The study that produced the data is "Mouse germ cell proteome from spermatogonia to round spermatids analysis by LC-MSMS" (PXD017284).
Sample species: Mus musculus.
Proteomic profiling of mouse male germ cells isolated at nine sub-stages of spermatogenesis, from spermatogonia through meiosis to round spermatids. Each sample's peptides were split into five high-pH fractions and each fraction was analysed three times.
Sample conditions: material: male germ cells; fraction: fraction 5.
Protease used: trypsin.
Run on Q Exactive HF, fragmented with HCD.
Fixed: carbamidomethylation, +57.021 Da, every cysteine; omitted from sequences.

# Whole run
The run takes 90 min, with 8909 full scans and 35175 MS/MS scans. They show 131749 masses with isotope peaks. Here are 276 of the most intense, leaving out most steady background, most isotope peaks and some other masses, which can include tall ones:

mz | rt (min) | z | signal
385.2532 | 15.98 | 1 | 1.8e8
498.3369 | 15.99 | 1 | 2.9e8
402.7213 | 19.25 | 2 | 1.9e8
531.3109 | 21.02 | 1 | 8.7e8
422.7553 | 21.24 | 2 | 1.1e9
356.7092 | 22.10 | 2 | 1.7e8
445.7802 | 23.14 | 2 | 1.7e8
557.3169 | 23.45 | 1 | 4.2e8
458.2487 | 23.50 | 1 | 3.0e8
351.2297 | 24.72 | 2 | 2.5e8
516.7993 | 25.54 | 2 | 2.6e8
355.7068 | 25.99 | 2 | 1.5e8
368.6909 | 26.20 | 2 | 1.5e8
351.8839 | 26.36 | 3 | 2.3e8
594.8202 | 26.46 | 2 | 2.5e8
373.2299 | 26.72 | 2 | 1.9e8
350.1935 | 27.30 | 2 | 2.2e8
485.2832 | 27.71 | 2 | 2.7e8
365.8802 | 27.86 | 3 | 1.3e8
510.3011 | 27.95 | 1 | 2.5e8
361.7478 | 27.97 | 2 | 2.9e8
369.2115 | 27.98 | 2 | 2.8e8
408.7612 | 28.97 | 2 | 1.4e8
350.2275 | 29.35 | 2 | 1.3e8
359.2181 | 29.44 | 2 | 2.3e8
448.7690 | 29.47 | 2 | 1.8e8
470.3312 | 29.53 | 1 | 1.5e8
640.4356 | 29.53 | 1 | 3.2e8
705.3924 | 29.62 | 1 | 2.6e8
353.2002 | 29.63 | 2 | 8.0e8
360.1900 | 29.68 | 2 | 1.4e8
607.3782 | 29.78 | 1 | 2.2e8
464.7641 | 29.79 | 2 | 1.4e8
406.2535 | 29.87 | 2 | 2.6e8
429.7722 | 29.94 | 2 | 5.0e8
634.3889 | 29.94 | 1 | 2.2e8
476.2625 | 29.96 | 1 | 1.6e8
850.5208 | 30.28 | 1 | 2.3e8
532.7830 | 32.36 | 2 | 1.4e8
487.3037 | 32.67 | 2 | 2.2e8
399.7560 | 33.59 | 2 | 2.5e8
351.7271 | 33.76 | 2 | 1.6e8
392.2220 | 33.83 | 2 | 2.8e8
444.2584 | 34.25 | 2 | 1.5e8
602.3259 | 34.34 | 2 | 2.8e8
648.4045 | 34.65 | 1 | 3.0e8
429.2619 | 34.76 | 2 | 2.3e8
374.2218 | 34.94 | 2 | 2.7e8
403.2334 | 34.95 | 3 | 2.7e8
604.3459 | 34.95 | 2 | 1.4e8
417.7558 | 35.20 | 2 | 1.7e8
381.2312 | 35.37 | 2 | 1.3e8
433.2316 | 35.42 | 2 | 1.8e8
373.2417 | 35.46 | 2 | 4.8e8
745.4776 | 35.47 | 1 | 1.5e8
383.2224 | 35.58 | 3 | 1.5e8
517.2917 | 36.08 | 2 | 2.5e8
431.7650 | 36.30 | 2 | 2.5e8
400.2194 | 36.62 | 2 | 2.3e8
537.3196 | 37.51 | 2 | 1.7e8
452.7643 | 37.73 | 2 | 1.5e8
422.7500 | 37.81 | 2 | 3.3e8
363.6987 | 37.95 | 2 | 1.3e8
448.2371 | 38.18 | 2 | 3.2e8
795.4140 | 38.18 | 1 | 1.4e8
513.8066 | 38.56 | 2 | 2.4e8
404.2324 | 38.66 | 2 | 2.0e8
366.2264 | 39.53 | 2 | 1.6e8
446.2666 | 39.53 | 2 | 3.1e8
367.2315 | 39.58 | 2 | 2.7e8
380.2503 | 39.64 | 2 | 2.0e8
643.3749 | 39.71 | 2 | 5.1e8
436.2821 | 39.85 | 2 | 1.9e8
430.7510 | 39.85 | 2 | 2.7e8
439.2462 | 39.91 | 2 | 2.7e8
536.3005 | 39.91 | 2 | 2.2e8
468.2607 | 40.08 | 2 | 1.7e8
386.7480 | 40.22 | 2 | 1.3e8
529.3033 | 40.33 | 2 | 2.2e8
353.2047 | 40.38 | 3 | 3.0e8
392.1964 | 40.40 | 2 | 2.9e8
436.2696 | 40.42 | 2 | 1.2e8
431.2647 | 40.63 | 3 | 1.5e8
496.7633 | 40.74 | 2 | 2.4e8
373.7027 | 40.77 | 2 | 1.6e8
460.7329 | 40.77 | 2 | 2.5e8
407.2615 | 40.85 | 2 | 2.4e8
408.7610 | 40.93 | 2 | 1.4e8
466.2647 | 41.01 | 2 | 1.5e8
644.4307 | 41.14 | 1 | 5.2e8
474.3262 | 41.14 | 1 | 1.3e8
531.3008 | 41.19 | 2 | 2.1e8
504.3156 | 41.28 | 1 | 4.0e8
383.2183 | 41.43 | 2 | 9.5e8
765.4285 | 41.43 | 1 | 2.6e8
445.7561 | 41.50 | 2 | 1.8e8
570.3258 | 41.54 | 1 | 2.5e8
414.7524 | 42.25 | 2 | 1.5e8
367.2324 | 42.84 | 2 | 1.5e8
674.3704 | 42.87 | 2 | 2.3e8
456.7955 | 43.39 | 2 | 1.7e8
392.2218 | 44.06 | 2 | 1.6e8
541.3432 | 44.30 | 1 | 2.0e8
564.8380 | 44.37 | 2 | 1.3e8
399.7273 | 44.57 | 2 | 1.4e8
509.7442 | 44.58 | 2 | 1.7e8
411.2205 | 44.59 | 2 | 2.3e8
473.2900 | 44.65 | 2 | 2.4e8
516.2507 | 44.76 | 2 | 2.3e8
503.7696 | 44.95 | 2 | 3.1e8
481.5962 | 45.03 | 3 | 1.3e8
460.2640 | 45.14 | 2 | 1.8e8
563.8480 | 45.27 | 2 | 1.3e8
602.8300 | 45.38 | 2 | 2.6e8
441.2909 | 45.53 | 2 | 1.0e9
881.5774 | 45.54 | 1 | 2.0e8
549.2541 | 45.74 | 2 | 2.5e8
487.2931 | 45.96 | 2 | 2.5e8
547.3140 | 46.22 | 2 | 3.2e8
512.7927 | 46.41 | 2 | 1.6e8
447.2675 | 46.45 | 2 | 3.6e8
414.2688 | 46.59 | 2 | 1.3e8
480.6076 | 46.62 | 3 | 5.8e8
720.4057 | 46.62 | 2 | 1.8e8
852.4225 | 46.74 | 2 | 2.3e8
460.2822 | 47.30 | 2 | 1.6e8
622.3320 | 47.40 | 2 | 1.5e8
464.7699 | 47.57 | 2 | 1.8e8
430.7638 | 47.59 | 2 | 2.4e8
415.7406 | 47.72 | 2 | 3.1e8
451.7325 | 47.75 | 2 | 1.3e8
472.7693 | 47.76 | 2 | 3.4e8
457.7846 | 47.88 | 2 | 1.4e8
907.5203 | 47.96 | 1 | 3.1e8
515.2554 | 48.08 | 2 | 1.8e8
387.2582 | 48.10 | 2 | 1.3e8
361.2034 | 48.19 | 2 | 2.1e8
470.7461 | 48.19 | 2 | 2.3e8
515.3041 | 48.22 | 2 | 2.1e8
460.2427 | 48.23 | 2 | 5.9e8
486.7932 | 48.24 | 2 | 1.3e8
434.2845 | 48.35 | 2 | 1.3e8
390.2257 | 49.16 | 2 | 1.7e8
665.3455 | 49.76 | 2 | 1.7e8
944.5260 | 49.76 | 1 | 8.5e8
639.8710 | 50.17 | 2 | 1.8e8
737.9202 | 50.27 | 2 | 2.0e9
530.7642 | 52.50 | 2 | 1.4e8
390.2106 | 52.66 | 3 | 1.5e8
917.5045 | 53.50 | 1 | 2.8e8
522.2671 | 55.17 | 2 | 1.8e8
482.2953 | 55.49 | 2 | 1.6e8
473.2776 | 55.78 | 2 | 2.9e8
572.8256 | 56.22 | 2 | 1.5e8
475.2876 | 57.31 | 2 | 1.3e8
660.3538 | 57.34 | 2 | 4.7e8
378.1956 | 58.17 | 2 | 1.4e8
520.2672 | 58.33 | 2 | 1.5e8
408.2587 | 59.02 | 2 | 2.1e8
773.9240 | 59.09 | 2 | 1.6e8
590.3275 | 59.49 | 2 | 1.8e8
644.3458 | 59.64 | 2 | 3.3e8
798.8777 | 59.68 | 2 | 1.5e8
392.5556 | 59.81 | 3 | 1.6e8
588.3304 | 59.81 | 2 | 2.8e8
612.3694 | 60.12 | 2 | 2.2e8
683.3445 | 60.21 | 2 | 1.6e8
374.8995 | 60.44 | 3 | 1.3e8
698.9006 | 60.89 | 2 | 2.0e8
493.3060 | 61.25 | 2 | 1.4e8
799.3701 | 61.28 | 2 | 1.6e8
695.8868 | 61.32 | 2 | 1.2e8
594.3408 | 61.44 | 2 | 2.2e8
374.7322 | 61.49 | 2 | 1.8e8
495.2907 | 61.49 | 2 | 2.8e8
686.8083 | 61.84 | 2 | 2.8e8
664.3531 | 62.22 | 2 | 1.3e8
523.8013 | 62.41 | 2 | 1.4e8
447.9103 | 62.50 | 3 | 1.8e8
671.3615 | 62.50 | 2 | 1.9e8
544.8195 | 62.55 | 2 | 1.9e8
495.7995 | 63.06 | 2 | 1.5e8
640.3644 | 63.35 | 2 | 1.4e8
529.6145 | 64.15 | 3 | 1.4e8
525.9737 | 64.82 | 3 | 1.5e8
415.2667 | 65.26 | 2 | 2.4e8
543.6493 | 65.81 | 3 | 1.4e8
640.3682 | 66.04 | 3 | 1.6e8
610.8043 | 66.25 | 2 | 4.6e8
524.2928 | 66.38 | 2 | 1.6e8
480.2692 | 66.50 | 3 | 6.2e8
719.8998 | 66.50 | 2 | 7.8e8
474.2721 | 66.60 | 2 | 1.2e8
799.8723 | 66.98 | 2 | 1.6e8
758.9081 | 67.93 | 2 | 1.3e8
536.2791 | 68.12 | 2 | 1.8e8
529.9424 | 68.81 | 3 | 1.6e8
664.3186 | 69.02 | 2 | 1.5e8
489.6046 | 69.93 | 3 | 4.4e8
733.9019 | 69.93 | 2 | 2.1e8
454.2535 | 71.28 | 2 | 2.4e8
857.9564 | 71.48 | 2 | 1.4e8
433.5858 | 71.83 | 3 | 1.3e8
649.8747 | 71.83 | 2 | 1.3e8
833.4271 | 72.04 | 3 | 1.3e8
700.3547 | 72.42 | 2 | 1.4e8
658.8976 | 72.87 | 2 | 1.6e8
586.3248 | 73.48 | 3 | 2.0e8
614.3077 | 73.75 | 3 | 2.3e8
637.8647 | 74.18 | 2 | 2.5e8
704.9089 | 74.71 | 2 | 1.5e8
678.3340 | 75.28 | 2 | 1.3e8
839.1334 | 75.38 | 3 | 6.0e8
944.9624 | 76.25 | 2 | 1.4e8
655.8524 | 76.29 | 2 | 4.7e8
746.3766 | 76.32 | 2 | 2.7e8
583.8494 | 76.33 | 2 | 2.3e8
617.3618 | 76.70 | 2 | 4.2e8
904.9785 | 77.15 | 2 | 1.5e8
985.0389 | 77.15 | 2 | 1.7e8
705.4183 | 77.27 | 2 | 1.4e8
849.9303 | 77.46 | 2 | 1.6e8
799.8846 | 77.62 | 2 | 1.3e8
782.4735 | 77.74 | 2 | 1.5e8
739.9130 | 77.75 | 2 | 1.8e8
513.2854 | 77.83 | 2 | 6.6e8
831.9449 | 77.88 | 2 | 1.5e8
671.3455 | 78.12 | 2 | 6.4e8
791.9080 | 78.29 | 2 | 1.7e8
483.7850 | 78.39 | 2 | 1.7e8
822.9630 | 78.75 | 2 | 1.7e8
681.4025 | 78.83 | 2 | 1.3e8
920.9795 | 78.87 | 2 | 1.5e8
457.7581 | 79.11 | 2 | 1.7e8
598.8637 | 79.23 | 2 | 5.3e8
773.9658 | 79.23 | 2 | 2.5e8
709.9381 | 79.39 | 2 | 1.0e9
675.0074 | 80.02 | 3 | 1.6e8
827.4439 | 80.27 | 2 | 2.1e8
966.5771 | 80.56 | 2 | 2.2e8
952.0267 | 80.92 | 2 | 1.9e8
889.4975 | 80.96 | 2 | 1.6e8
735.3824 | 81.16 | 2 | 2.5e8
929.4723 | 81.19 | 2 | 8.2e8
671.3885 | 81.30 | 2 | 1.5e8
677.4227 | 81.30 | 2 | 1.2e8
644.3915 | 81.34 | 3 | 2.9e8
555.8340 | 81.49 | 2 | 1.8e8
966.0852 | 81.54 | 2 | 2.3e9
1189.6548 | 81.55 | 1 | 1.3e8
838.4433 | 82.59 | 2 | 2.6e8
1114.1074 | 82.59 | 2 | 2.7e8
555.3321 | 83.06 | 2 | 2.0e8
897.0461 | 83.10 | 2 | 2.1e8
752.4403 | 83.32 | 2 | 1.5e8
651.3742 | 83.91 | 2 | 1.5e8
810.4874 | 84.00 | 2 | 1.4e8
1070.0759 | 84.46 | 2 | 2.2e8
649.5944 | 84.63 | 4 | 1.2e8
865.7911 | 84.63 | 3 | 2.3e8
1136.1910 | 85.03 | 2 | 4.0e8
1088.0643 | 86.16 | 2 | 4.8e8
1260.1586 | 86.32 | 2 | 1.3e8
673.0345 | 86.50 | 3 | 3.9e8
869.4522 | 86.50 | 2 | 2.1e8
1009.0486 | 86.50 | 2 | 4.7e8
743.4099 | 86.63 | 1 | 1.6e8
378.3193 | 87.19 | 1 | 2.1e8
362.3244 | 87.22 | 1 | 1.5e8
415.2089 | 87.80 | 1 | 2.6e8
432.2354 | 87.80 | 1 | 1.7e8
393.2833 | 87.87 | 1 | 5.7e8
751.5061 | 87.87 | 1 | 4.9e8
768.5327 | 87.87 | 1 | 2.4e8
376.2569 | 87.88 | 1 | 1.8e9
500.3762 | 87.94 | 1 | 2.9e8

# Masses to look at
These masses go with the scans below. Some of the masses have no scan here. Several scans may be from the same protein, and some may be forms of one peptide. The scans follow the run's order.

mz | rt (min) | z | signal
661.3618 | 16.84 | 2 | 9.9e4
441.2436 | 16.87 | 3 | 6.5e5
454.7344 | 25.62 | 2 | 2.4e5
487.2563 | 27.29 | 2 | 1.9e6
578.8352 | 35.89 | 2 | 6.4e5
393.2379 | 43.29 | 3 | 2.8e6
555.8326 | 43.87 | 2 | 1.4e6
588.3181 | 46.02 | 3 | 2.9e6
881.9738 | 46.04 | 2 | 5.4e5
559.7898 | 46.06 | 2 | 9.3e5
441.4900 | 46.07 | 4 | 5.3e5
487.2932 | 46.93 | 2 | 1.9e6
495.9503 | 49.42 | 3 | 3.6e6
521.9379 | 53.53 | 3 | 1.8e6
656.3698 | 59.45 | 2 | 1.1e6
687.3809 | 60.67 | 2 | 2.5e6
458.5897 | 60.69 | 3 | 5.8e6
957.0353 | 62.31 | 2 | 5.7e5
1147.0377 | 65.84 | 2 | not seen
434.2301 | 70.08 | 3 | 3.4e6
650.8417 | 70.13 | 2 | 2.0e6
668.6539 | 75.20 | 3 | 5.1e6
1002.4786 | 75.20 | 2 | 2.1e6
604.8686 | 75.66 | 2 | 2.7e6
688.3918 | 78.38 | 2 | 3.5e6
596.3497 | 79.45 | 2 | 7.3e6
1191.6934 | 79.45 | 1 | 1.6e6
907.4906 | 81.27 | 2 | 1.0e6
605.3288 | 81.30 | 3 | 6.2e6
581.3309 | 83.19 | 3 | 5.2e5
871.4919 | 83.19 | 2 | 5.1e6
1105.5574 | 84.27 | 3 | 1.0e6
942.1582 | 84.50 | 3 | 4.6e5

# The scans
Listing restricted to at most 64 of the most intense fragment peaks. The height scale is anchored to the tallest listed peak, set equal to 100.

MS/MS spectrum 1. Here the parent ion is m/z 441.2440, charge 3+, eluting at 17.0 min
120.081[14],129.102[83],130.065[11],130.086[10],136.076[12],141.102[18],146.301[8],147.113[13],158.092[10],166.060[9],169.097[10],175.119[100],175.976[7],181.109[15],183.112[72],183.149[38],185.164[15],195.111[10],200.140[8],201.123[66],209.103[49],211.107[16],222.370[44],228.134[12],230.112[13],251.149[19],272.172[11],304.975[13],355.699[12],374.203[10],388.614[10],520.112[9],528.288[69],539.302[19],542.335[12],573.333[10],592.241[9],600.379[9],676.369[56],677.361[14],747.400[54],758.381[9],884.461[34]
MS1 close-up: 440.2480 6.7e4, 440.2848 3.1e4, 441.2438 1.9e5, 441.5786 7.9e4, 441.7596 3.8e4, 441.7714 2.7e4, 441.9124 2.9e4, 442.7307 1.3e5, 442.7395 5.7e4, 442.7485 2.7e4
Labelled peaks: 175.119 (y1+ +R), 539.302 (y4+ +NHL), 676.369 (y5+ +H), 747.400 (y6+ +A), 374.203 (y6++), 884.461 (y7+ +H), 228.134 (b2+ +LN), 158.092 (y1-NH3+), 211.107 (b2-NH3+), 200.140 (a2+)
Hits:
- LNPIHAHNHLR [very strong]

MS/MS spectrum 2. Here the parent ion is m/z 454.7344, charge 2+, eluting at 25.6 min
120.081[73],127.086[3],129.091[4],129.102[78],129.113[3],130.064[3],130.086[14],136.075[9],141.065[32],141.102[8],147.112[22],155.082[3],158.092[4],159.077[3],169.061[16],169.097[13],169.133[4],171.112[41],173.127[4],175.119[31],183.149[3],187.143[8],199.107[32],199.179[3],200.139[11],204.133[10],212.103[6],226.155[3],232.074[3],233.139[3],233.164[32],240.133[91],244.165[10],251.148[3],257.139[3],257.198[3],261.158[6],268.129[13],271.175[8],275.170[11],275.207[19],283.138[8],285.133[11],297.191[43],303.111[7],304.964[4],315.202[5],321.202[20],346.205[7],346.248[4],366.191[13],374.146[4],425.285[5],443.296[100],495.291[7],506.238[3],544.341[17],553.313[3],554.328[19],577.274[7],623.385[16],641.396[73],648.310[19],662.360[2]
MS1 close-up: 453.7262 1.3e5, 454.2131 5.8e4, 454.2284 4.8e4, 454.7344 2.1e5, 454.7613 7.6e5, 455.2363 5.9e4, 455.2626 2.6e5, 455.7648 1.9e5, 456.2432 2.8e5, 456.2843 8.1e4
Labelled peaks: 147.112 (y1+ +K), 204.133 (y2+ +G), 275.170 (y3+ +A), 346.205 (y4+ +A), 506.238 (y5+ +C), 577.274 (y6+ +A), 648.310 (y7+ +A), 261.158 (b2+ +FL), 129.102 (y1-H2O+), 130.086 (y1-NH3+), 233.164 (a2+), 120.081 (Imm-F)
Hits:
- FLAACAAGK [very strong]

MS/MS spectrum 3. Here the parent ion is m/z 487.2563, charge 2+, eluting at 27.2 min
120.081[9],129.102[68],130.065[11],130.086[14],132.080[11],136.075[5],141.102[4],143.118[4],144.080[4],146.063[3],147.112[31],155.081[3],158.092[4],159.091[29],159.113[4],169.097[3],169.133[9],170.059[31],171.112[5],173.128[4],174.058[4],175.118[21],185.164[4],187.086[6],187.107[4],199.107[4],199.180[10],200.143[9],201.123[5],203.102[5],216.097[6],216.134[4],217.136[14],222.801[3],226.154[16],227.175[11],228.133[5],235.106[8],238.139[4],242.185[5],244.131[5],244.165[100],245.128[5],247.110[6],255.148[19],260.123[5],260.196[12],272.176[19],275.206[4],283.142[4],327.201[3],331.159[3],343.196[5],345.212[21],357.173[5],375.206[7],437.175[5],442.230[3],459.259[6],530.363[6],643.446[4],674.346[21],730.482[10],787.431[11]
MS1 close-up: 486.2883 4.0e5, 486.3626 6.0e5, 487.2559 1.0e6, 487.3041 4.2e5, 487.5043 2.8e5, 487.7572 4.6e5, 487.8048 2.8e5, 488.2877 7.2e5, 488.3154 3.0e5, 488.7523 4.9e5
Labelled peaks: 147.112 (y1+ +K), 345.212 (y3+ +PT), 459.259 (y4+ +N), 674.346 (y6+ +SQ), 787.431 (y7+ +L), 129.102 (y1-H2O+), 130.086 (y1-NH3+), 327.201 (y3-H2O+), 442.230 (y4-NH3+), 272.176 (a2+), 159.091 (Imm-W)
Hits:
- WLSQNPTK [very strong]
Further peaks fit a co-eluting peptide: SGVSLAALKK (2+, m/z 487.30): 244.131 (b3+), 275.206 (y2+), 331.159 (b4+), 530.363 (y5+), 643.446 (y6+), 730.482 (y7+)

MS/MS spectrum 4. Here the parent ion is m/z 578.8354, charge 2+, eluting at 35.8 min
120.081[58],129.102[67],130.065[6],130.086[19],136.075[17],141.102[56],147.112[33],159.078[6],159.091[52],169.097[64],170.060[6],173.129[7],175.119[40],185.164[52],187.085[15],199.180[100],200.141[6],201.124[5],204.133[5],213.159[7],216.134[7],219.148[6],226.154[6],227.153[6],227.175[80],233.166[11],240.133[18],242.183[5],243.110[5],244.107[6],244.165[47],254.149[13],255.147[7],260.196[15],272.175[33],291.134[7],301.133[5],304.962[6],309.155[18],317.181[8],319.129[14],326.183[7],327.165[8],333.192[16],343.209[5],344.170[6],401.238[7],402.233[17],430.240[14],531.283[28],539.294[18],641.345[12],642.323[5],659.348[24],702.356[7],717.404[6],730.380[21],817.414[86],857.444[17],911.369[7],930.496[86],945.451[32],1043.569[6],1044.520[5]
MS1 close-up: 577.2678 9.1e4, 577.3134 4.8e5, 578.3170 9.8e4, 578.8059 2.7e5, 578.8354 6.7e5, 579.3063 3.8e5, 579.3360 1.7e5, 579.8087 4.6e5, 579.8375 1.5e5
Labelled peaks: 175.119 (y1+ +R), 343.209 (y3+ +PA), 430.240 (y4+ +S), 531.283 (y5+ +T), 659.348 (y6+ +Q), 730.380 (y7+ +A), 817.414 (y8+ +S), 930.496 (y9+ +L), 1043.569 (y10+ +L), 227.175 (b2+ +IL), 326.183 (y3-NH3+), 641.345 (y6-H2O+), 642.323 (y6-NH3+), 199.180 (a2+)
Hits:
- ILLSAQTSPAR [very strong]
Further peaks fit a co-eluting peptide: IVGWYHTGPK (2+, m/z 579.31): 147.112 (y1+), 213.159 (b2+), 244.165 (y2+), 402.233 (y4+), 539.294 (y5+), 702.356 (y6+), 945.451 (y8+), 1044.520 (y9+)

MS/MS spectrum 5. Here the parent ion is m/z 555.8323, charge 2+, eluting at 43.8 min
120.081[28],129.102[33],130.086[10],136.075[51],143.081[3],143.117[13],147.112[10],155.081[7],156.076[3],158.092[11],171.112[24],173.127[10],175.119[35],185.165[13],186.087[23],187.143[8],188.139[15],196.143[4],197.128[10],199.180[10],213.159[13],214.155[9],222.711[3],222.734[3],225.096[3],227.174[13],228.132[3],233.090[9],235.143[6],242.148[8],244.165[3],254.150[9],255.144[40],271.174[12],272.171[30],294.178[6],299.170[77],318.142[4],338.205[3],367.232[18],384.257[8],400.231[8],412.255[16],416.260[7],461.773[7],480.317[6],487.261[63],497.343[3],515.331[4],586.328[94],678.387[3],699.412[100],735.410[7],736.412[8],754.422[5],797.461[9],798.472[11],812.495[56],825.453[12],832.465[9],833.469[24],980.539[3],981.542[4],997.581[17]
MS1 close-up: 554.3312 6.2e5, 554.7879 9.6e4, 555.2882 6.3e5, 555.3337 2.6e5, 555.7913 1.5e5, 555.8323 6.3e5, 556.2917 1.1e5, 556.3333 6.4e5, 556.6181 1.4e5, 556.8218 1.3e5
Labelled peaks: 175.119 (y1+ +R), 272.171 (y2+ +P), 400.231 (y3+ +Q), 487.261 (y4+ +S), 586.328 (y5+ +V), 699.412 (y6+ +L), 812.495 (y7+ +L), 997.581 (y9+ +GQ), 171.112 (b2+ +LG), 299.170 (b3+ +Q), 412.255 (b4+ +L), 158.092 (y1-NH3+), 255.144 (y2-NH3+), 461.773 (y8-H2O++), 143.117 (a2+), 271.174 (a3+), 384.257 (a4+), 185.165 (internal-LV-CO), 186.087 (internal-GQ), 199.180 (internal-LL-CO), 213.159 (internal-LV), 214.155 (internal-QL-CO), 227.174 (internal-LL), 242.148 (internal-QL)
Hits:
- LGQLLVSQPR [very strong]

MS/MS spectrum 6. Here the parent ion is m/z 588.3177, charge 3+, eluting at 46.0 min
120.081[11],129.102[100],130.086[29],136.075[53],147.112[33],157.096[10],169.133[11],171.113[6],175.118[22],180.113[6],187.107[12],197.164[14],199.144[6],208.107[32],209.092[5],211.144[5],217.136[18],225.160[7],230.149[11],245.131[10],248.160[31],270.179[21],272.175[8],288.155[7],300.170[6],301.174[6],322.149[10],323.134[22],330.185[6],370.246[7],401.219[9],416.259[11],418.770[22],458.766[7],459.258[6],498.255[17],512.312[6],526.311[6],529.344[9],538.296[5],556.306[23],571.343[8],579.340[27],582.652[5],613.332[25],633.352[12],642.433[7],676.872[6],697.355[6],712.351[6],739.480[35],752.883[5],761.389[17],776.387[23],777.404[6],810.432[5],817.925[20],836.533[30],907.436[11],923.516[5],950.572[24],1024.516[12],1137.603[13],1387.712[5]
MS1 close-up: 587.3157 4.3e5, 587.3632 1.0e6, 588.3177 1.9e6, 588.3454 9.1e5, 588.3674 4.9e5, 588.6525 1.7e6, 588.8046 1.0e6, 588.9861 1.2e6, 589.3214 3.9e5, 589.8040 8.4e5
Labelled peaks: 147.112 (y1+ +K), 248.160 (y2+ +T), 498.255 (y4+ +SY), 712.351 (y6+ +VD), 697.355 (y11++), 761.389 (y12++ +Q), 817.925 (y13++ +L), 370.246 (b3+ +KLQ), 526.311 (b8++), 633.352 (b10++ +VD), 676.872 (b11++ +S), 129.102 (y1-H2O+), 130.086 (y1-NH3+), 230.149 (y2-H2O+), 752.883 (y12-NH3++), 225.160 (b2-NH3+), 582.652 (parent-NH3+++), 136.075 (Imm-Y)
Hits:
- KLQERPWLVDSYTK [very strong]
Further peaks fit a co-eluting peptide: QPNPPLILQR (2+, m/z 588.35): 175.118 (y1+), 416.259 (y3+), 529.344 (y4+), 642.433 (y5+), 739.480 (y6+), 836.533 (y7+), 950.572 (y8+)

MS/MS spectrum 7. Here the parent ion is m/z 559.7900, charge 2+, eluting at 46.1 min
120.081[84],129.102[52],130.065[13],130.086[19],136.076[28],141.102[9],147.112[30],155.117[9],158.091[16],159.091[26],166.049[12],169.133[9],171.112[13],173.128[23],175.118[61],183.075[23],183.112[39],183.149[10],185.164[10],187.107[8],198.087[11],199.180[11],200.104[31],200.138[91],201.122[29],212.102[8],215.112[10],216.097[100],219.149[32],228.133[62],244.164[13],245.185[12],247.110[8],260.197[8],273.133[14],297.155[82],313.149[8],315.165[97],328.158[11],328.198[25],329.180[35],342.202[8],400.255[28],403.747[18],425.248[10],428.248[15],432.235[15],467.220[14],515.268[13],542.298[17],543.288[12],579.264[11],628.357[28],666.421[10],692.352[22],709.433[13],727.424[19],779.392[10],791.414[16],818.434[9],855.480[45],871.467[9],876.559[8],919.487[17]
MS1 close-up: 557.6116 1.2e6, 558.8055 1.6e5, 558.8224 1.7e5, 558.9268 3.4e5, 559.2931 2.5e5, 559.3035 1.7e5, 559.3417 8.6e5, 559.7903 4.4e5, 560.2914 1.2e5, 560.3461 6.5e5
Labelled peaks: 175.118 (y1+ +R), 432.235 (y3+ +WA), 579.264 (y4+ +M(ox)), 692.352 (y5+ +L), 791.414 (y6+ +V), 919.487 (y7+ +Q), 200.104 (b2+ +AQ), 328.158 (b3+ +Q), 158.091 (y1-NH3+), 515.268 (y4-CH4SO+), 628.357 (y5-CH4SO+), 727.424 (y6-CH4SO+), 855.480 (y7-CH4SO+), 183.075 (b2-NH3+), 159.091 (Imm-W)
Hits:
- AQQVLM(ox)WAR [very strong]

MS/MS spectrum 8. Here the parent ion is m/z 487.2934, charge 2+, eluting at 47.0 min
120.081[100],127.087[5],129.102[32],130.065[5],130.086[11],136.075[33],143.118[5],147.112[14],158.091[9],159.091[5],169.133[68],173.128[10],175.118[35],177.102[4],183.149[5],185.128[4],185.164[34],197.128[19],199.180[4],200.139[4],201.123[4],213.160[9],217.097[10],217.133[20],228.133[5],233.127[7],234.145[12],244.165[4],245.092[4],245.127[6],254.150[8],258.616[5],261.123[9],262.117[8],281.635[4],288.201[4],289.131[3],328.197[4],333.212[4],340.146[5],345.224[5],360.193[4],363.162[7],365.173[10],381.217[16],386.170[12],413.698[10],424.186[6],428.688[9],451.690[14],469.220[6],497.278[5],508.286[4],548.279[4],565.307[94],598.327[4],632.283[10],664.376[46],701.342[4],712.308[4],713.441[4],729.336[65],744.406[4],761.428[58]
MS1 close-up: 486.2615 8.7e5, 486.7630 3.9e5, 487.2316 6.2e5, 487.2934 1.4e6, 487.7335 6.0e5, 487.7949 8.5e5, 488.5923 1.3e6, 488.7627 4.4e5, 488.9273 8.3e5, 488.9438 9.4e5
Labelled peaks: 175.118 (y1+ +R), 288.201 (y2+ +I), 345.224 (y3+ +G), 508.286 (y4+ +Y), 565.307 (y5+ +G), 664.376 (y6+ +V), 761.428 (y7+ +P), 381.217 (y7++), 213.160 (b2+ +LV), 158.091 (y1-NH3+), 328.197 (y3-NH3+), 548.279 (y5-NH3+), 744.406 (y7-NH3+), 185.164 (a2+), 254.150 (internal-PVG), 136.075 (Imm-Y)
Hits:
- LVPVGYGIR [very strong]

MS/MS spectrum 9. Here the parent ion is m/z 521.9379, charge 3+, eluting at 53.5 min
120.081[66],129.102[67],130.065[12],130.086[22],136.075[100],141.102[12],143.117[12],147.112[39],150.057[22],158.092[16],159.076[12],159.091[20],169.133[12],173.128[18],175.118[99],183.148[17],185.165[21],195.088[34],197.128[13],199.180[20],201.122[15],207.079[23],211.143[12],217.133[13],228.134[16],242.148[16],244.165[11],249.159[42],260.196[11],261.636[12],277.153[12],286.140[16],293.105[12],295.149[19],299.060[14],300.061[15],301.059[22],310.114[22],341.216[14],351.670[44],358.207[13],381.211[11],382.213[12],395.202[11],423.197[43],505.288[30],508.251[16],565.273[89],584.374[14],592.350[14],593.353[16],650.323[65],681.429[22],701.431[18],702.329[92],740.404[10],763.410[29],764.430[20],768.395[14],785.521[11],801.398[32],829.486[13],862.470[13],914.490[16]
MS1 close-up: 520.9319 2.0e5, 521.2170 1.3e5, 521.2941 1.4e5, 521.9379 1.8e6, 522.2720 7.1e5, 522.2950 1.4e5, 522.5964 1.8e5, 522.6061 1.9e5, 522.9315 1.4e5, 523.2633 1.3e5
Labelled peaks: 175.118 (y1+ +R), 508.251 (y4+ +MTT), 565.273 (y5+ +G), 702.329 (y6+ +H), 351.670 (y6++), 801.398 (y7+ +V), 914.490 (y8+ +L), 195.088 (b2+ +HG), 310.114 (b3+ +D), 423.197 (b4+ +I), 261.636 (b5++ +V), 650.323 (b6+ +Q), 763.410 (b7+ +L), 382.213 (b7++), 862.470 (b8+ +V), 158.092 (y1-NH3+), 395.202 (a4+), 286.140 (internal-GDI), 341.216 (internal-IVQ)
Hits:
- HGDIVQLVHGMTTR [very strong]

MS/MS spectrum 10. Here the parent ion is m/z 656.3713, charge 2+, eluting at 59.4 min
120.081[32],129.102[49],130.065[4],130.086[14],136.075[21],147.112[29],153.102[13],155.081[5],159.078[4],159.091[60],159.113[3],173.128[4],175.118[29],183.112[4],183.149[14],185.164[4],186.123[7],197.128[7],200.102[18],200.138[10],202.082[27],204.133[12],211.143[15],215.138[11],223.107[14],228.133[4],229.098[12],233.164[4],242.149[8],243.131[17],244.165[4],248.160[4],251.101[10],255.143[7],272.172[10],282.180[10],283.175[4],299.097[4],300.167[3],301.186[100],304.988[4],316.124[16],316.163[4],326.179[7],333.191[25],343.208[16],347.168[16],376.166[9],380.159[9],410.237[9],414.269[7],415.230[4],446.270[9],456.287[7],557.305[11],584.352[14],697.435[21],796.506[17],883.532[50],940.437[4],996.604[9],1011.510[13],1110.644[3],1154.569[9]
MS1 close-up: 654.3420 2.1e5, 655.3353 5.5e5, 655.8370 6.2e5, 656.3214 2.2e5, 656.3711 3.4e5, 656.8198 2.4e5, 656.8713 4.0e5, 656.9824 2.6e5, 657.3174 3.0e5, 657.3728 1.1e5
Labelled peaks: 175.118 (y1+ +R), 343.208 (y3+ +PA), 456.287 (y4+ +L), 584.352 (y5+ +Q), 697.435 (y6+ +L), 796.506 (y7+ +V), 883.532 (y8+ +S), 996.604 (y9+ +L), 1110.644 (y10+ +N), 202.082 (b2+ +SN), 316.124 (b3+ +N), 326.179 (y3-NH3+), 299.097 (b3-NH3+), 282.180 (internal-LPA), 410.237 (internal-QLPA)
Hits:
- SNNLSVLQLPAR [very strong]

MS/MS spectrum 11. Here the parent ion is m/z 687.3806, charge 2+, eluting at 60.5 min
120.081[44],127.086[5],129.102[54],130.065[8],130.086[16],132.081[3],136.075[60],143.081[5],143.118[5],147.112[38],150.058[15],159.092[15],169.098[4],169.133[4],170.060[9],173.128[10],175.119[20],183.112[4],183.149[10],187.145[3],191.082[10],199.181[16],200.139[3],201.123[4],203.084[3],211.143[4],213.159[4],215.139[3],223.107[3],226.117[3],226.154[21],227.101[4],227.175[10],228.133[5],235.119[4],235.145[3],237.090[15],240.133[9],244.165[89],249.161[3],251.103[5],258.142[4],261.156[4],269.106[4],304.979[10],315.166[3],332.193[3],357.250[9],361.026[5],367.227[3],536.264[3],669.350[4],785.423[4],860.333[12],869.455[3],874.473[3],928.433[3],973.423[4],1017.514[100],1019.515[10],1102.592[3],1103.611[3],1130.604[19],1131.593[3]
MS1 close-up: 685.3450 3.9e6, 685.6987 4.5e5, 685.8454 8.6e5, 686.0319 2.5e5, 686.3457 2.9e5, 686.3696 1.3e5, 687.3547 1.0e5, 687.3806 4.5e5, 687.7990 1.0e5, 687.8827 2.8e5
Labelled peaks: 147.112 (y1+ +K), 244.165 (y2+ +P), 357.250 (y3+ +L), 536.264 (b4+), 1017.514 (b9+), 1130.604 (b10+ +L), 129.102 (y1-H2O+), 130.086 (y1-NH3+), 226.154 (y2-H2O+), 183.149 (internal-LP-CO), 211.143 (internal-LP), 213.159 (internal-LV), 120.081 (Imm-F)
Hits:
- MTFRPGLVDLPK [strong]

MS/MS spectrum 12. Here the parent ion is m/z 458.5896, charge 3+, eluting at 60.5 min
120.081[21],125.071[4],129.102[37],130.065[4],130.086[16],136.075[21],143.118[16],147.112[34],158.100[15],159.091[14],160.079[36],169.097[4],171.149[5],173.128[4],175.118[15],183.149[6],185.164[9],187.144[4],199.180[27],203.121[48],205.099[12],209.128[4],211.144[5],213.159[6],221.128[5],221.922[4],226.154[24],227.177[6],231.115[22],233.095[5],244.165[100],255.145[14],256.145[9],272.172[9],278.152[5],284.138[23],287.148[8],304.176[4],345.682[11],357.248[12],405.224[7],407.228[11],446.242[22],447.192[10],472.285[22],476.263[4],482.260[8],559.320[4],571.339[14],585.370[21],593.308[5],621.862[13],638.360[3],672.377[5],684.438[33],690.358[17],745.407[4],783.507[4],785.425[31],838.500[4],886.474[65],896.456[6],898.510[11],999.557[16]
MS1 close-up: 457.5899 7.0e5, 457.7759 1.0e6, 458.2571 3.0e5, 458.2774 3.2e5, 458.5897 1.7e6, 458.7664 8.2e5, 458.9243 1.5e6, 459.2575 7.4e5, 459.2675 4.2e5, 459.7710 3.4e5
The same neutral mass as scan 11, at another charge and at about the same time. The peaks in common include that scan's y1+, y2+ and y3+.
Labelled peaks: 147.112 (y1+ +K), 244.165 (y2+ +P), 357.248 (y3+ +L), 571.339 (y5+ +VD), 838.500 (y8+ +PGL), 621.862 (y11++ +TFR), 233.095 (b2+ +MT), 129.102 (y1-H2O+), 130.086 (y1-NH3+), 226.154 (y2-H2O+), 205.099 (a2+), 405.224 (internal-TFR), 482.260 (internal-PGLVD), 120.081 (Imm-F)
Hits:
- MTFRPGLVDLPK [very strong]
Further peaks fit a co-eluting peptide: MVVLSLPR (2+, m/z 457.78): 175.118 (y1+), 231.115 (b2+), 272.172 (y2+), 472.285 (y4+), 585.370 (y5+), 684.438 (y6+), 783.507 (y7+)

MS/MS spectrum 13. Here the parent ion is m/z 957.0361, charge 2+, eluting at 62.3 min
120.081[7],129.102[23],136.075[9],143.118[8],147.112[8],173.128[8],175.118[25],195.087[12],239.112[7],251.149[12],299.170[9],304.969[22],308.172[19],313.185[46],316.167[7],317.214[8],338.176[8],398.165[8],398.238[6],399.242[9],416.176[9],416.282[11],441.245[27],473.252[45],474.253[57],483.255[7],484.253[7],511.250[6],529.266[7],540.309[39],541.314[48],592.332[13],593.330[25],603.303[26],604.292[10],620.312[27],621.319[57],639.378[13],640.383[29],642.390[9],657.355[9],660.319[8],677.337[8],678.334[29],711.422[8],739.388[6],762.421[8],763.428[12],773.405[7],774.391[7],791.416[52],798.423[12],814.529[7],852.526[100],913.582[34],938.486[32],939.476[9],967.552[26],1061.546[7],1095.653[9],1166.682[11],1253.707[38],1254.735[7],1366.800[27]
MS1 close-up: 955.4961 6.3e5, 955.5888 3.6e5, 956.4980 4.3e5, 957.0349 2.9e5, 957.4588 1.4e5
Labelled peaks: 175.118 (y1+ +R), 642.390 (y6+), 852.526 (y8+ +PL), 967.552 (y9+ +D), 1095.653 (y10+ +K), 1166.682 (y11+ +A), 1253.707 (y12+ +S), 1366.800 (y13+ +L), 1061.546 (b11+), 416.176 (b5-H2O+)
Hits:
- GTSSTILSAKDPLPVIASR [strong]

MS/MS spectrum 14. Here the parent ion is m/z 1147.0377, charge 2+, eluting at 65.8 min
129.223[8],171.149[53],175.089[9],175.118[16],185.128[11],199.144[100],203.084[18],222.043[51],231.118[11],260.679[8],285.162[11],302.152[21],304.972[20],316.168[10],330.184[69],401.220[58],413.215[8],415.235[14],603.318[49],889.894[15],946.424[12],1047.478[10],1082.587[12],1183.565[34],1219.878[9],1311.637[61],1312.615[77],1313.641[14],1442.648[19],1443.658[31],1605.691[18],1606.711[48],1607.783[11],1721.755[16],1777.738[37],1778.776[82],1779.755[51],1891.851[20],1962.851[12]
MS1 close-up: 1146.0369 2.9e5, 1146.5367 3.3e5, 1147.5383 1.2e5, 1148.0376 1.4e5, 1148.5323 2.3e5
Labelled peaks: none made
Hits: no confident match

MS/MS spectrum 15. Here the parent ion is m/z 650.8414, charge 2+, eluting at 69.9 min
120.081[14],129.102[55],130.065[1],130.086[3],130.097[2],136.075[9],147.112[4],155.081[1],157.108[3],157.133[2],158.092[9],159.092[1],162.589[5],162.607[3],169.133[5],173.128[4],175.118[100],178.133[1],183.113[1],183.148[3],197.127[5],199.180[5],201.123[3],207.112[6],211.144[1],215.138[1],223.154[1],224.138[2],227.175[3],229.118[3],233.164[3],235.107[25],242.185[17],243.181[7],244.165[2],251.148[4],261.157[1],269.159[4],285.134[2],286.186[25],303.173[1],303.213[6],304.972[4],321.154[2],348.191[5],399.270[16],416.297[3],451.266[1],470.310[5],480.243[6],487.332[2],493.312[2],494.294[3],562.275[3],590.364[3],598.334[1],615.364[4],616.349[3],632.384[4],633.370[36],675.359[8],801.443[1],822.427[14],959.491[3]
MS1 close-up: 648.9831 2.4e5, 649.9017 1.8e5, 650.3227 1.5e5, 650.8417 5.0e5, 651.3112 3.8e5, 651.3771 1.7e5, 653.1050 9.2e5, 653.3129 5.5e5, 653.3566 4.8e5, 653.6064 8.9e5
Labelled peaks: 175.118 (y1+ +R), 562.275 (y4+ +QQM), 675.359 (y5+ +L), 822.427 (y6+ +F), 959.491 (y7+ +H), 480.243 (y7++), 229.118 (b2+ +ID), 157.108 (y1-H2O+), 158.092 (y1-NH3+), 201.123 (a2+), 120.081 (Imm-F)
Hits:
- IDLHFLQQMR [very strong]

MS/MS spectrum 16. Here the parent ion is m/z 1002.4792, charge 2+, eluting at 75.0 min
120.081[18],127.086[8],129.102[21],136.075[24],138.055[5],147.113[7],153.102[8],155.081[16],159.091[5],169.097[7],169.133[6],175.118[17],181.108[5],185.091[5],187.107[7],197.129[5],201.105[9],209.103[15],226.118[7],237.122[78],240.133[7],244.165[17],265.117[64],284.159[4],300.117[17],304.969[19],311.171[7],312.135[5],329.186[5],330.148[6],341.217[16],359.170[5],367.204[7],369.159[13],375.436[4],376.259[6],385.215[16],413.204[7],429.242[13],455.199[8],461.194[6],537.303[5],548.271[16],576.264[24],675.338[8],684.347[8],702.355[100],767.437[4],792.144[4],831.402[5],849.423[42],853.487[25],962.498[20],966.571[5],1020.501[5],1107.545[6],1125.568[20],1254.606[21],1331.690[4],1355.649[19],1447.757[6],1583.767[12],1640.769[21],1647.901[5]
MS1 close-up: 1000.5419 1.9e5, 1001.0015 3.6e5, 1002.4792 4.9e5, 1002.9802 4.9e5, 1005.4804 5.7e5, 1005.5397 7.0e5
Labelled peaks: 147.113 (y1+ +K), 385.215 (y3+ +HT), 702.355 (y6+ +PGY), 849.423 (y7+ +F), 962.498 (y8+ +L), 1125.568 (y9+ +Y), 1254.606 (y10+ +E), 1355.649 (y11+ +T), 1583.767 (y13+ +PM), 1640.769 (y14+ +G), 265.117 (b2+ +TY), 129.102 (y1-H2O+), 367.204 (y3-H2O+), 684.347 (y6-H2O+), 831.402 (y7-H2O+), 1107.545 (y9-H2O+), 237.122 (a2+), 127.086 (internal-GP-CO), 155.081 (internal-GP), 312.135 (internal-PMT-H2O), 330.148 (internal-PMT), 455.199 (internal-PGYH), 120.081 (Imm-F), 136.075 (Imm-Y)
Hits:
- TYVGPMTEYLFPGYHTK [very strong]

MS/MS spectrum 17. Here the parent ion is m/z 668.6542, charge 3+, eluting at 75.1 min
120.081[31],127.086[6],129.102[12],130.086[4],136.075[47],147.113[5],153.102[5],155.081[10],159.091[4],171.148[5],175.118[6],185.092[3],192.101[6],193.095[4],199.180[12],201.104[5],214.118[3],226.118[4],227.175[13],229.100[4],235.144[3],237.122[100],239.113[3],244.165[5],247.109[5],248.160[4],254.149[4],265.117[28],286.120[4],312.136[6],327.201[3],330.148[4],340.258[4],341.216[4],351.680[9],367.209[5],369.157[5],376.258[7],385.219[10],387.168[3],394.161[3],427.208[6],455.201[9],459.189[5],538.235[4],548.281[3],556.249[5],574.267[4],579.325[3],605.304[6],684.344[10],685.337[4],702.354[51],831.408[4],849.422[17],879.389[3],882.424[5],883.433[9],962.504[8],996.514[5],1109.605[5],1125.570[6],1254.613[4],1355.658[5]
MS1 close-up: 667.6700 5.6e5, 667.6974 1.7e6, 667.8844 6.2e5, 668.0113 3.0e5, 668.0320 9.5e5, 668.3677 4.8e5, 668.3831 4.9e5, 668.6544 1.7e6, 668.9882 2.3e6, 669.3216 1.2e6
The same neutral mass as scan 16, at another charge and at about the same time. Recurring here: that scan's y1+, y3+, y6+, y7+, y8+, y9+, y10+ and y11+.
Labelled peaks: 147.113 (y1+ +K), 248.160 (y2+ +T), 385.219 (y3+ +H), 548.281 (y4+ +Y), 605.304 (y5+ +G), 702.354 (y6+ +P), 351.680 (y6++), 849.422 (y7+ +F), 962.504 (y8+ +L), 1125.570 (y9+ +Y), 1254.613 (y10+ +E), 1355.658 (y11+ +T), 265.117 (b2+ +TY), 879.389 (b8+), 129.102 (y1-H2O+), 130.086 (y1-NH3+), 367.209 (y3-H2O+), 684.344 (y6-H2O+), 831.408 (y7-H2O+), 247.109 (b2-H2O+), 237.122 (a2+), 127.086 (internal-GP-CO), 155.081 (internal-GP), 201.104 (internal-PM-CO), 229.100 (internal-PM), 239.113 (internal-HT), 254.149 (internal-VGP), 286.120 (internal-GPM), 312.136 (internal-PMT-H2O), 330.148 (internal-PMT), 387.168 (internal-GPMT), 394.161 (internal-TEY), 455.201 (internal-PGYH), 459.189 (internal-PMTE), 556.249 (internal-PGYHT), 120.081 (Imm-F), 136.075 (Imm-Y)
Hits:
- TYVGPMTEYLFPGYHTK [very strong]

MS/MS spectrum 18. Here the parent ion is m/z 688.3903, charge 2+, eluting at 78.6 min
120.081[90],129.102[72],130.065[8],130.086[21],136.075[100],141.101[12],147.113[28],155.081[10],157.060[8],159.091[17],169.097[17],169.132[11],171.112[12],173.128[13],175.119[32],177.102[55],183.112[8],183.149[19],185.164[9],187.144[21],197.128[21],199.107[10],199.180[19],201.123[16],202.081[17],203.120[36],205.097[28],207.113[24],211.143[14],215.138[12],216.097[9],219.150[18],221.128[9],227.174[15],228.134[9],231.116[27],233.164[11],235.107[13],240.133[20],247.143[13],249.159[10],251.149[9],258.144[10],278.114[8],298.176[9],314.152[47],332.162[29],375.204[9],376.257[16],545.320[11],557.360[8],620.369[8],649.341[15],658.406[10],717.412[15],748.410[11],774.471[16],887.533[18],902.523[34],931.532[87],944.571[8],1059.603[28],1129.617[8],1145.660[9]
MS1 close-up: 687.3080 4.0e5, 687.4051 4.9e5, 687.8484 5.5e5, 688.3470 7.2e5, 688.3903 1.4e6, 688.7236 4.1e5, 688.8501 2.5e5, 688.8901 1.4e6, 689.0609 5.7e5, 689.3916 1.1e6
Labelled peaks: 175.119 (y1+ +R), 931.532 (y9+), 1145.660 (y11+ +TI), 231.116 (b2+ +MV), 332.162 (b3+ +T), 314.152 (b3-H2O+), 203.120 (a2+), 216.097 (internal-AGS), 240.133 (internal-GSI-H2O), 258.144 (internal-GSI), 120.081 (Imm-F)
Hits:
- MVTIPAGSILAFR [weak]

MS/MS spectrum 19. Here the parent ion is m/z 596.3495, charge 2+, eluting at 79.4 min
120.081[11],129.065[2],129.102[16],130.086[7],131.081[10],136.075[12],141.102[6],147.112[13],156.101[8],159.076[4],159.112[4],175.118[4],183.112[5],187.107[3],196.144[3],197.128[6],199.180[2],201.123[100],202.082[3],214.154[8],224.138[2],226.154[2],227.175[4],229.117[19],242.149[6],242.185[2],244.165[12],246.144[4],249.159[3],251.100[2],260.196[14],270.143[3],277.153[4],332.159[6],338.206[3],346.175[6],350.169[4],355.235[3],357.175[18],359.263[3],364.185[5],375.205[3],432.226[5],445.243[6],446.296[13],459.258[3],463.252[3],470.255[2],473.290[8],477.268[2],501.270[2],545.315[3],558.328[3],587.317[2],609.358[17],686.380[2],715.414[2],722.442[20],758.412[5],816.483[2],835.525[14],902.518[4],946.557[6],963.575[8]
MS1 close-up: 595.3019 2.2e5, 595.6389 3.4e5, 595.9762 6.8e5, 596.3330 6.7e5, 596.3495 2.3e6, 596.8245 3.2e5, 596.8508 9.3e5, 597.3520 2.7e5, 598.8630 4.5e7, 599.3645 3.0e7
Labelled peaks: 147.112 (y1+ +K), 260.196 (y2+ +L), 359.263 (y3+ +V), 446.296 (y4+ +S), 609.358 (y5+ +Y), 722.442 (y6+ +L), 835.525 (y7+ +I), 963.575 (y8+ +Q), 229.117 (b2+ +DI), 357.175 (b3+ +Q), 470.255 (b4+ +I), 129.102 (y1-H2O+), 130.086 (y1-NH3+), 242.185 (y2-H2O+), 946.557 (y8-NH3+), 473.290 (y8-H2O++), 201.123 (a2+), 159.112 (internal-SV-CO), 187.107 (internal-SV), 199.180 (internal-IL-CO), 214.154 (internal-IQ-CO), 227.175 (internal-IL), 242.149 (internal-IQ), 249.159 (internal-LY-CO), 251.100 (internal-YS), 277.153 (internal-LY), 332.159 (internal-YSV-H2O), 346.175 (internal-LYS-H2O), 350.169 (internal-YSV), 355.235 (internal-IQI), 364.185 (internal-LYS), 463.252 (internal-LYSV), 477.268 (internal-ILYS), 136.075 (Imm-Y)
Hits:
- DIQILYSVLK [very strong]

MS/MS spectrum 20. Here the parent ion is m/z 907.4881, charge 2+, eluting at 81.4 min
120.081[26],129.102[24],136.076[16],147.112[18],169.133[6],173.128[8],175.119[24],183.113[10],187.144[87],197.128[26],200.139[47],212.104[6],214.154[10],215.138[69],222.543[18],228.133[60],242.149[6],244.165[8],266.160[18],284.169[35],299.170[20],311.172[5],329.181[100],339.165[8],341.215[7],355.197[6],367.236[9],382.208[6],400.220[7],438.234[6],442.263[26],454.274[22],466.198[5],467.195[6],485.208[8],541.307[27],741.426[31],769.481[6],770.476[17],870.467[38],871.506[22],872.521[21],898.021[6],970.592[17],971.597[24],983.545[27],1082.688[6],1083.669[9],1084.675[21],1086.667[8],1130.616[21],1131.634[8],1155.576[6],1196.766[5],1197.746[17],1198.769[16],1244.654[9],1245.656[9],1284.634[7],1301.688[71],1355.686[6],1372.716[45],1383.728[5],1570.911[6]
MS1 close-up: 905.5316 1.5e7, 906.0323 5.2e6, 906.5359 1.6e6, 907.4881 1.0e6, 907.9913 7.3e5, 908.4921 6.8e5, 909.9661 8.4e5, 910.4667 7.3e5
Labelled peaks: 147.112 (y1+ +K), 284.169 (y2+ +H), 454.274 (y4+ +GL), 541.307 (y5+ +S), 741.426 (y7+ +SL), 870.467 (y8+ +E), 983.545 (y9+ +L), 1130.616 (y10+ +F), 1244.654 (y11+ +N), 1301.688 (y12+ +G), 1372.716 (y13+ +A), 215.138 (b2+ +TL), 329.181 (b3+ +N), 442.263 (b4+ +L), 129.102 (y1-H2O+), 266.160 (y2-H2O+), 1355.686 (y13-NH3+), 197.128 (b2-H2O+), 311.172 (b3-H2O+), 187.144 (a2+), 200.139 (internal-LN-CO), 228.133 (internal-LN), 242.149 (internal-LAG), 299.170 (internal-NLA), 341.215 (internal-LNL), 120.081 (Imm-F), 1245.656 (y11+ M+1)
Hits:
- TLNLAGNFLESLSGLHK [very strong]

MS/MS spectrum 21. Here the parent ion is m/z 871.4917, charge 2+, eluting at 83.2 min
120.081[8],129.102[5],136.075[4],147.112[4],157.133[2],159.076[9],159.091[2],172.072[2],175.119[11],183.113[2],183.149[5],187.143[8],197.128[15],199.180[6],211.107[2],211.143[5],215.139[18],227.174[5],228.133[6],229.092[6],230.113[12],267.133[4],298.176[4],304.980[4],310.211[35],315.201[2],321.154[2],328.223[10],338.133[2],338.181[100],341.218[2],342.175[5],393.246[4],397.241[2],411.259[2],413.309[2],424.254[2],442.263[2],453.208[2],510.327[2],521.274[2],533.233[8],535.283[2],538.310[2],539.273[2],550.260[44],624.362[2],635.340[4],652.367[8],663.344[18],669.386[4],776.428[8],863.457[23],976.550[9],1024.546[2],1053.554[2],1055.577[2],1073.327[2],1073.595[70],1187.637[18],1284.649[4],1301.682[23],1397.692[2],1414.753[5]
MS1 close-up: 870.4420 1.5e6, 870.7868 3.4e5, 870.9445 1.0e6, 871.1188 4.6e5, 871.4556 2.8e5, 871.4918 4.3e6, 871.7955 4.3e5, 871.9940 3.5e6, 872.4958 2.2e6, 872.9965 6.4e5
Labelled peaks: 175.119 (y1+ +R), 338.181 (y2+ +Y), 453.208 (y3+ +D), 550.260 (y4+ +P), 663.344 (y5+ +I), 776.428 (y6+ +I), 863.457 (y7+ +S), 976.550 (y8+ +L), 1073.595 (y9+ +P), 1187.637 (y10+ +N), 1301.682 (y11+ +N), 1414.753 (y12+ +L), 215.139 (b2+ +LT), 328.223 (b3+ +L), 669.386 (b6+ +LNN), 321.154 (y2-NH3+), 533.233 (y4-NH3+), 1055.577 (y9-H2O+), 1284.649 (y11-NH3+), 197.128 (b2-H2O+), 310.211 (b3-H2O+), 652.367 (b6-NH3+), 187.143 (a2+), 183.149 (internal-PL-CO), 199.180 (internal-LL-CO), 211.143 (internal-PL), 227.174 (internal-LL), 228.133 (internal-LN), 229.092 (internal-NN), 298.176 (internal-PLS), 341.218 (internal-LLN), 342.175 (internal-LNN), 411.259 (internal-PLSI), 442.263 (internal-TLLN), 136.075 (Imm-Y)
Hits:
- LTLLNNPLSIIPDYR [very strong]

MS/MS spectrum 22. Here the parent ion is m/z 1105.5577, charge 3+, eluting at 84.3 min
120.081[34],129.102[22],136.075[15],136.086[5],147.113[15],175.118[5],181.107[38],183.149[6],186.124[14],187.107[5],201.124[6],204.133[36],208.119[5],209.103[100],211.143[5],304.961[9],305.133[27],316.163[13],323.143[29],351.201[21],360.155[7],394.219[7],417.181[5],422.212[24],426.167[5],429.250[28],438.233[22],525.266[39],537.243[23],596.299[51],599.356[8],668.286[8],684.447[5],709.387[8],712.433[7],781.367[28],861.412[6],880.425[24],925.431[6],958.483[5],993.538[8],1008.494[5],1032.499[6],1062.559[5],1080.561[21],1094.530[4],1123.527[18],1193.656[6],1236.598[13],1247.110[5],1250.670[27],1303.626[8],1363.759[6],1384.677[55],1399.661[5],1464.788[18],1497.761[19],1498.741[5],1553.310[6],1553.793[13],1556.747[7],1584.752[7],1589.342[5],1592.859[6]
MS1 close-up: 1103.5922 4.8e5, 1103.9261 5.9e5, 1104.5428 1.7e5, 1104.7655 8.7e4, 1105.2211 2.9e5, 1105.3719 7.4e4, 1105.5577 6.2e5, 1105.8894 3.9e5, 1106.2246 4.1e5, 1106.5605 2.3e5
Labelled peaks: 147.113 (y1+ +K), 204.133 (y2+ +G), 351.201 (y3+ +F), 438.233 (y4+ +S), 525.266 (y5+ +S), 596.299 (y6+ +A), 709.387 (y7+ +I), 993.538 (y10+ +GNL), 1080.561 (y11+ +S), 1193.656 (y12+ +L), 1250.670 (y13+ +G), 1363.759 (y14+ +L), 1464.788 (y15+ +T), 1592.859 (y16+ +Q), 1553.310 (y30++), 209.103 (b2+ +HA), 323.143 (b3+ +N), 422.212 (b4+ +V), 537.243 (b5+ +D), 668.286 (b6+ +M), 781.367 (b7+ +L), 880.425 (b8+ +V), 1008.494 (b9+ +Q), 1123.527 (b10+ +D), 1236.598 (b11+ +I), 1399.661 (b12+ +Y), 1584.752 (b15+ +GGA), 861.412 (b16++ +H), 925.431 (b17++ +Q), 1032.499 (b19++ +TL), 129.102 (y1-H2O+), 186.124 (y2-H2O+), 187.107 (y2-NH3+), 1062.559 (y11-H2O+), 305.133 (b3-H2O+), 181.107 (a2+), 394.219 (a4+), 1556.747 (a15+), 201.124 (internal-LS), 360.155 (internal-DML), 120.081 (Imm-F), 136.075 (Imm-Y)
Hits:
- HANVDMLVQDIYGGAHQTLGLSGNLIASSFGK via the M+1 peak [very strong]

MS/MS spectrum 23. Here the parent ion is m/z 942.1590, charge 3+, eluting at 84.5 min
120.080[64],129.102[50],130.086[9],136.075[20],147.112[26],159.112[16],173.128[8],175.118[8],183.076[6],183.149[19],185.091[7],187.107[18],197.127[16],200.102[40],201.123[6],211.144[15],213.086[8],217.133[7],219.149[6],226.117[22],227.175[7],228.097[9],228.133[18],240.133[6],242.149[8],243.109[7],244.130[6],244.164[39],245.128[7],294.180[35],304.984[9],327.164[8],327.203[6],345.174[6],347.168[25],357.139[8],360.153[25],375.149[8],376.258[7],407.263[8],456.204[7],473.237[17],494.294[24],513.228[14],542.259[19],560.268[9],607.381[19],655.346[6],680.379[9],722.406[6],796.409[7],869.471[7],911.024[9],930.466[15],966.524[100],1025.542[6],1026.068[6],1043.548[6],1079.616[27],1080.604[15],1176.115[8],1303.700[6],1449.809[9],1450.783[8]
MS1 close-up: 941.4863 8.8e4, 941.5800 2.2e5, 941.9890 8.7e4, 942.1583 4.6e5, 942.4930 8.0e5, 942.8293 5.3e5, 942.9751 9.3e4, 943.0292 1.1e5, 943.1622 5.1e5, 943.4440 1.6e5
Labelled peaks: 147.112 (y1+ +K), 294.180 (y2+ +F), 407.263 (y3+ +I), 494.294 (y4+ +S), 607.381 (y5+ +L), 722.406 (y6+ +D), 869.471 (y7+ +F), 966.524 (y8+ +P), 1079.616 (y9+ +L), 1449.809 (y12+ +EQL), 1176.115 (y21++), 187.107 (b2+ +VS), 244.130 (b3+ +G), 345.174 (b4+ +T), 129.102 (y1-H2O+), 130.086 (y1-NH3+), 226.117 (b3-H2O+), 327.164 (b4-H2O+), 456.204 (b5-H2O+), 513.228 (b6-H2O+), 159.112 (a2+), 173.128 (internal-LS-CO), 183.149 (internal-LP-CO), 201.123 (internal-LS), 211.144 (internal-LP), 217.133 (internal-PF-CO), 227.175 (internal-LL), 228.133 (internal-NI), 242.149 (internal-QL), 245.128 (internal-PF), 360.153 (internal-PFD), 375.149 (internal-SGTE), 473.237 (internal-LPFD), 560.268 (internal-PFDLS), 120.080 (Imm-F)
Hits:
- VSGTEGPFGTSNIKEQLLPFDLSIFK [very strong]

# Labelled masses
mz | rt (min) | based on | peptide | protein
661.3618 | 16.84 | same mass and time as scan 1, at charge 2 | LNPIHAHNHLR | Zswim8
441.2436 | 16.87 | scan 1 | LNPIHAHNHLR | Zswim8
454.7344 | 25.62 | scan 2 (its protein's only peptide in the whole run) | FLAACAAGK | Slf1 (rests on one peptide)
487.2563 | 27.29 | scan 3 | WLSQNPTK | Fastk
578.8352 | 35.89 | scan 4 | ILLSAQTSPAR | Fastk
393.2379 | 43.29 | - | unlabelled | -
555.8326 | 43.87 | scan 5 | LGQLLVSQPR | Fastk
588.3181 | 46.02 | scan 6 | KLQERPWLVDSYTK | Pank4
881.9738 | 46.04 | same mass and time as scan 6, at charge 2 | KLQERPWLVDSYTK | Pank4
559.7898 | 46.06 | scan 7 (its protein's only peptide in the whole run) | AQQVLM(ox)WAR | Pnma6e (rests on one peptide)
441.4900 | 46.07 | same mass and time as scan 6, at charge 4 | KLQERPWLVDSYTK | Pank4
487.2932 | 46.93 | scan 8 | LVPVGYGIR | Eef1d
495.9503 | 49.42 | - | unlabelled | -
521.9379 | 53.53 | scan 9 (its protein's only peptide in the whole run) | HGDIVQLVHGMTTR | Pomt1 (rests on one peptide)
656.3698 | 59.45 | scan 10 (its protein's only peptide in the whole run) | SNNLSVLQLPAR | Wdr54 (rests on one peptide)
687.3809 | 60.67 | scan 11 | MTFRPGLVDLPK | Rad21l1
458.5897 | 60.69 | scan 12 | MTFRPGLVDLPK | Rad21l1
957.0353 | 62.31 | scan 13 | GTSSTILSAKDPLPVIASR | Mrpl37
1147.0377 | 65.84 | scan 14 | unlabelled | -
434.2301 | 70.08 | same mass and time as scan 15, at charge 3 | IDLHFLQQMR | Nit1
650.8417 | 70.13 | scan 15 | IDLHFLQQMR | Nit1
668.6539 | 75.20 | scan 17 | TYVGPMTEYLFPGYHTK | Plod3
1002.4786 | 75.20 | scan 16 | TYVGPMTEYLFPGYHTK | Plod3
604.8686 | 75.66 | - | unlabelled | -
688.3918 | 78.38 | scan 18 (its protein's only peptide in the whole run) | MVTIPAGSILAFR (only a guess) | Gsdmd, if the peptide is right (rests on one peptide)
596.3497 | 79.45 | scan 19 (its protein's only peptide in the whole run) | DIQILYSVLK | Bend2 (rests on one peptide)
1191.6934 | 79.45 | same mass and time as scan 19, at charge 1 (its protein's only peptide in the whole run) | DIQILYSVLK | Bend2 (rests on one peptide)
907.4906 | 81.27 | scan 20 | TLNLAGNFLESLSGLHK | Nisch
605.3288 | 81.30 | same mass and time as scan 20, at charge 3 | TLNLAGNFLESLSGLHK | Nisch
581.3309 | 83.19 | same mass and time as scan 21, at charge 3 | LTLLNNPLSIIPDYR | Nisch
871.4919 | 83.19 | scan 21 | LTLLNNPLSIIPDYR | Nisch
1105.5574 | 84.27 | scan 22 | HANVDMLVQDIYGGAHQTLGLSGNLIASSFGK via the M+1 peak | Pank4
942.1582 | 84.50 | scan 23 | VSGTEGPFGTSNIKEQLLPFDLSIFK | Nisch

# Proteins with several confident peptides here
- Scans 3, 4 and 5: 3 peptides of Fas-activated serine/threonine kinase (Fastk, Q9JIX9). These scans cover residues 4-14, 63-70 and 83-92 of its 511 residues.
- Scans 6 and 22: 2 peptides of 4'-phosphopantetheine phosphatase (Pank4, Q80YV4). These scans cover residues 247-278 and 592-605 of its 820 residues.
- Scans 20, 21 and 23: 3 peptides of Nischarin (Nisch, Q80TM9). These scans cover residues 193-218, 361-377 and 409-423 of its 1593 residues.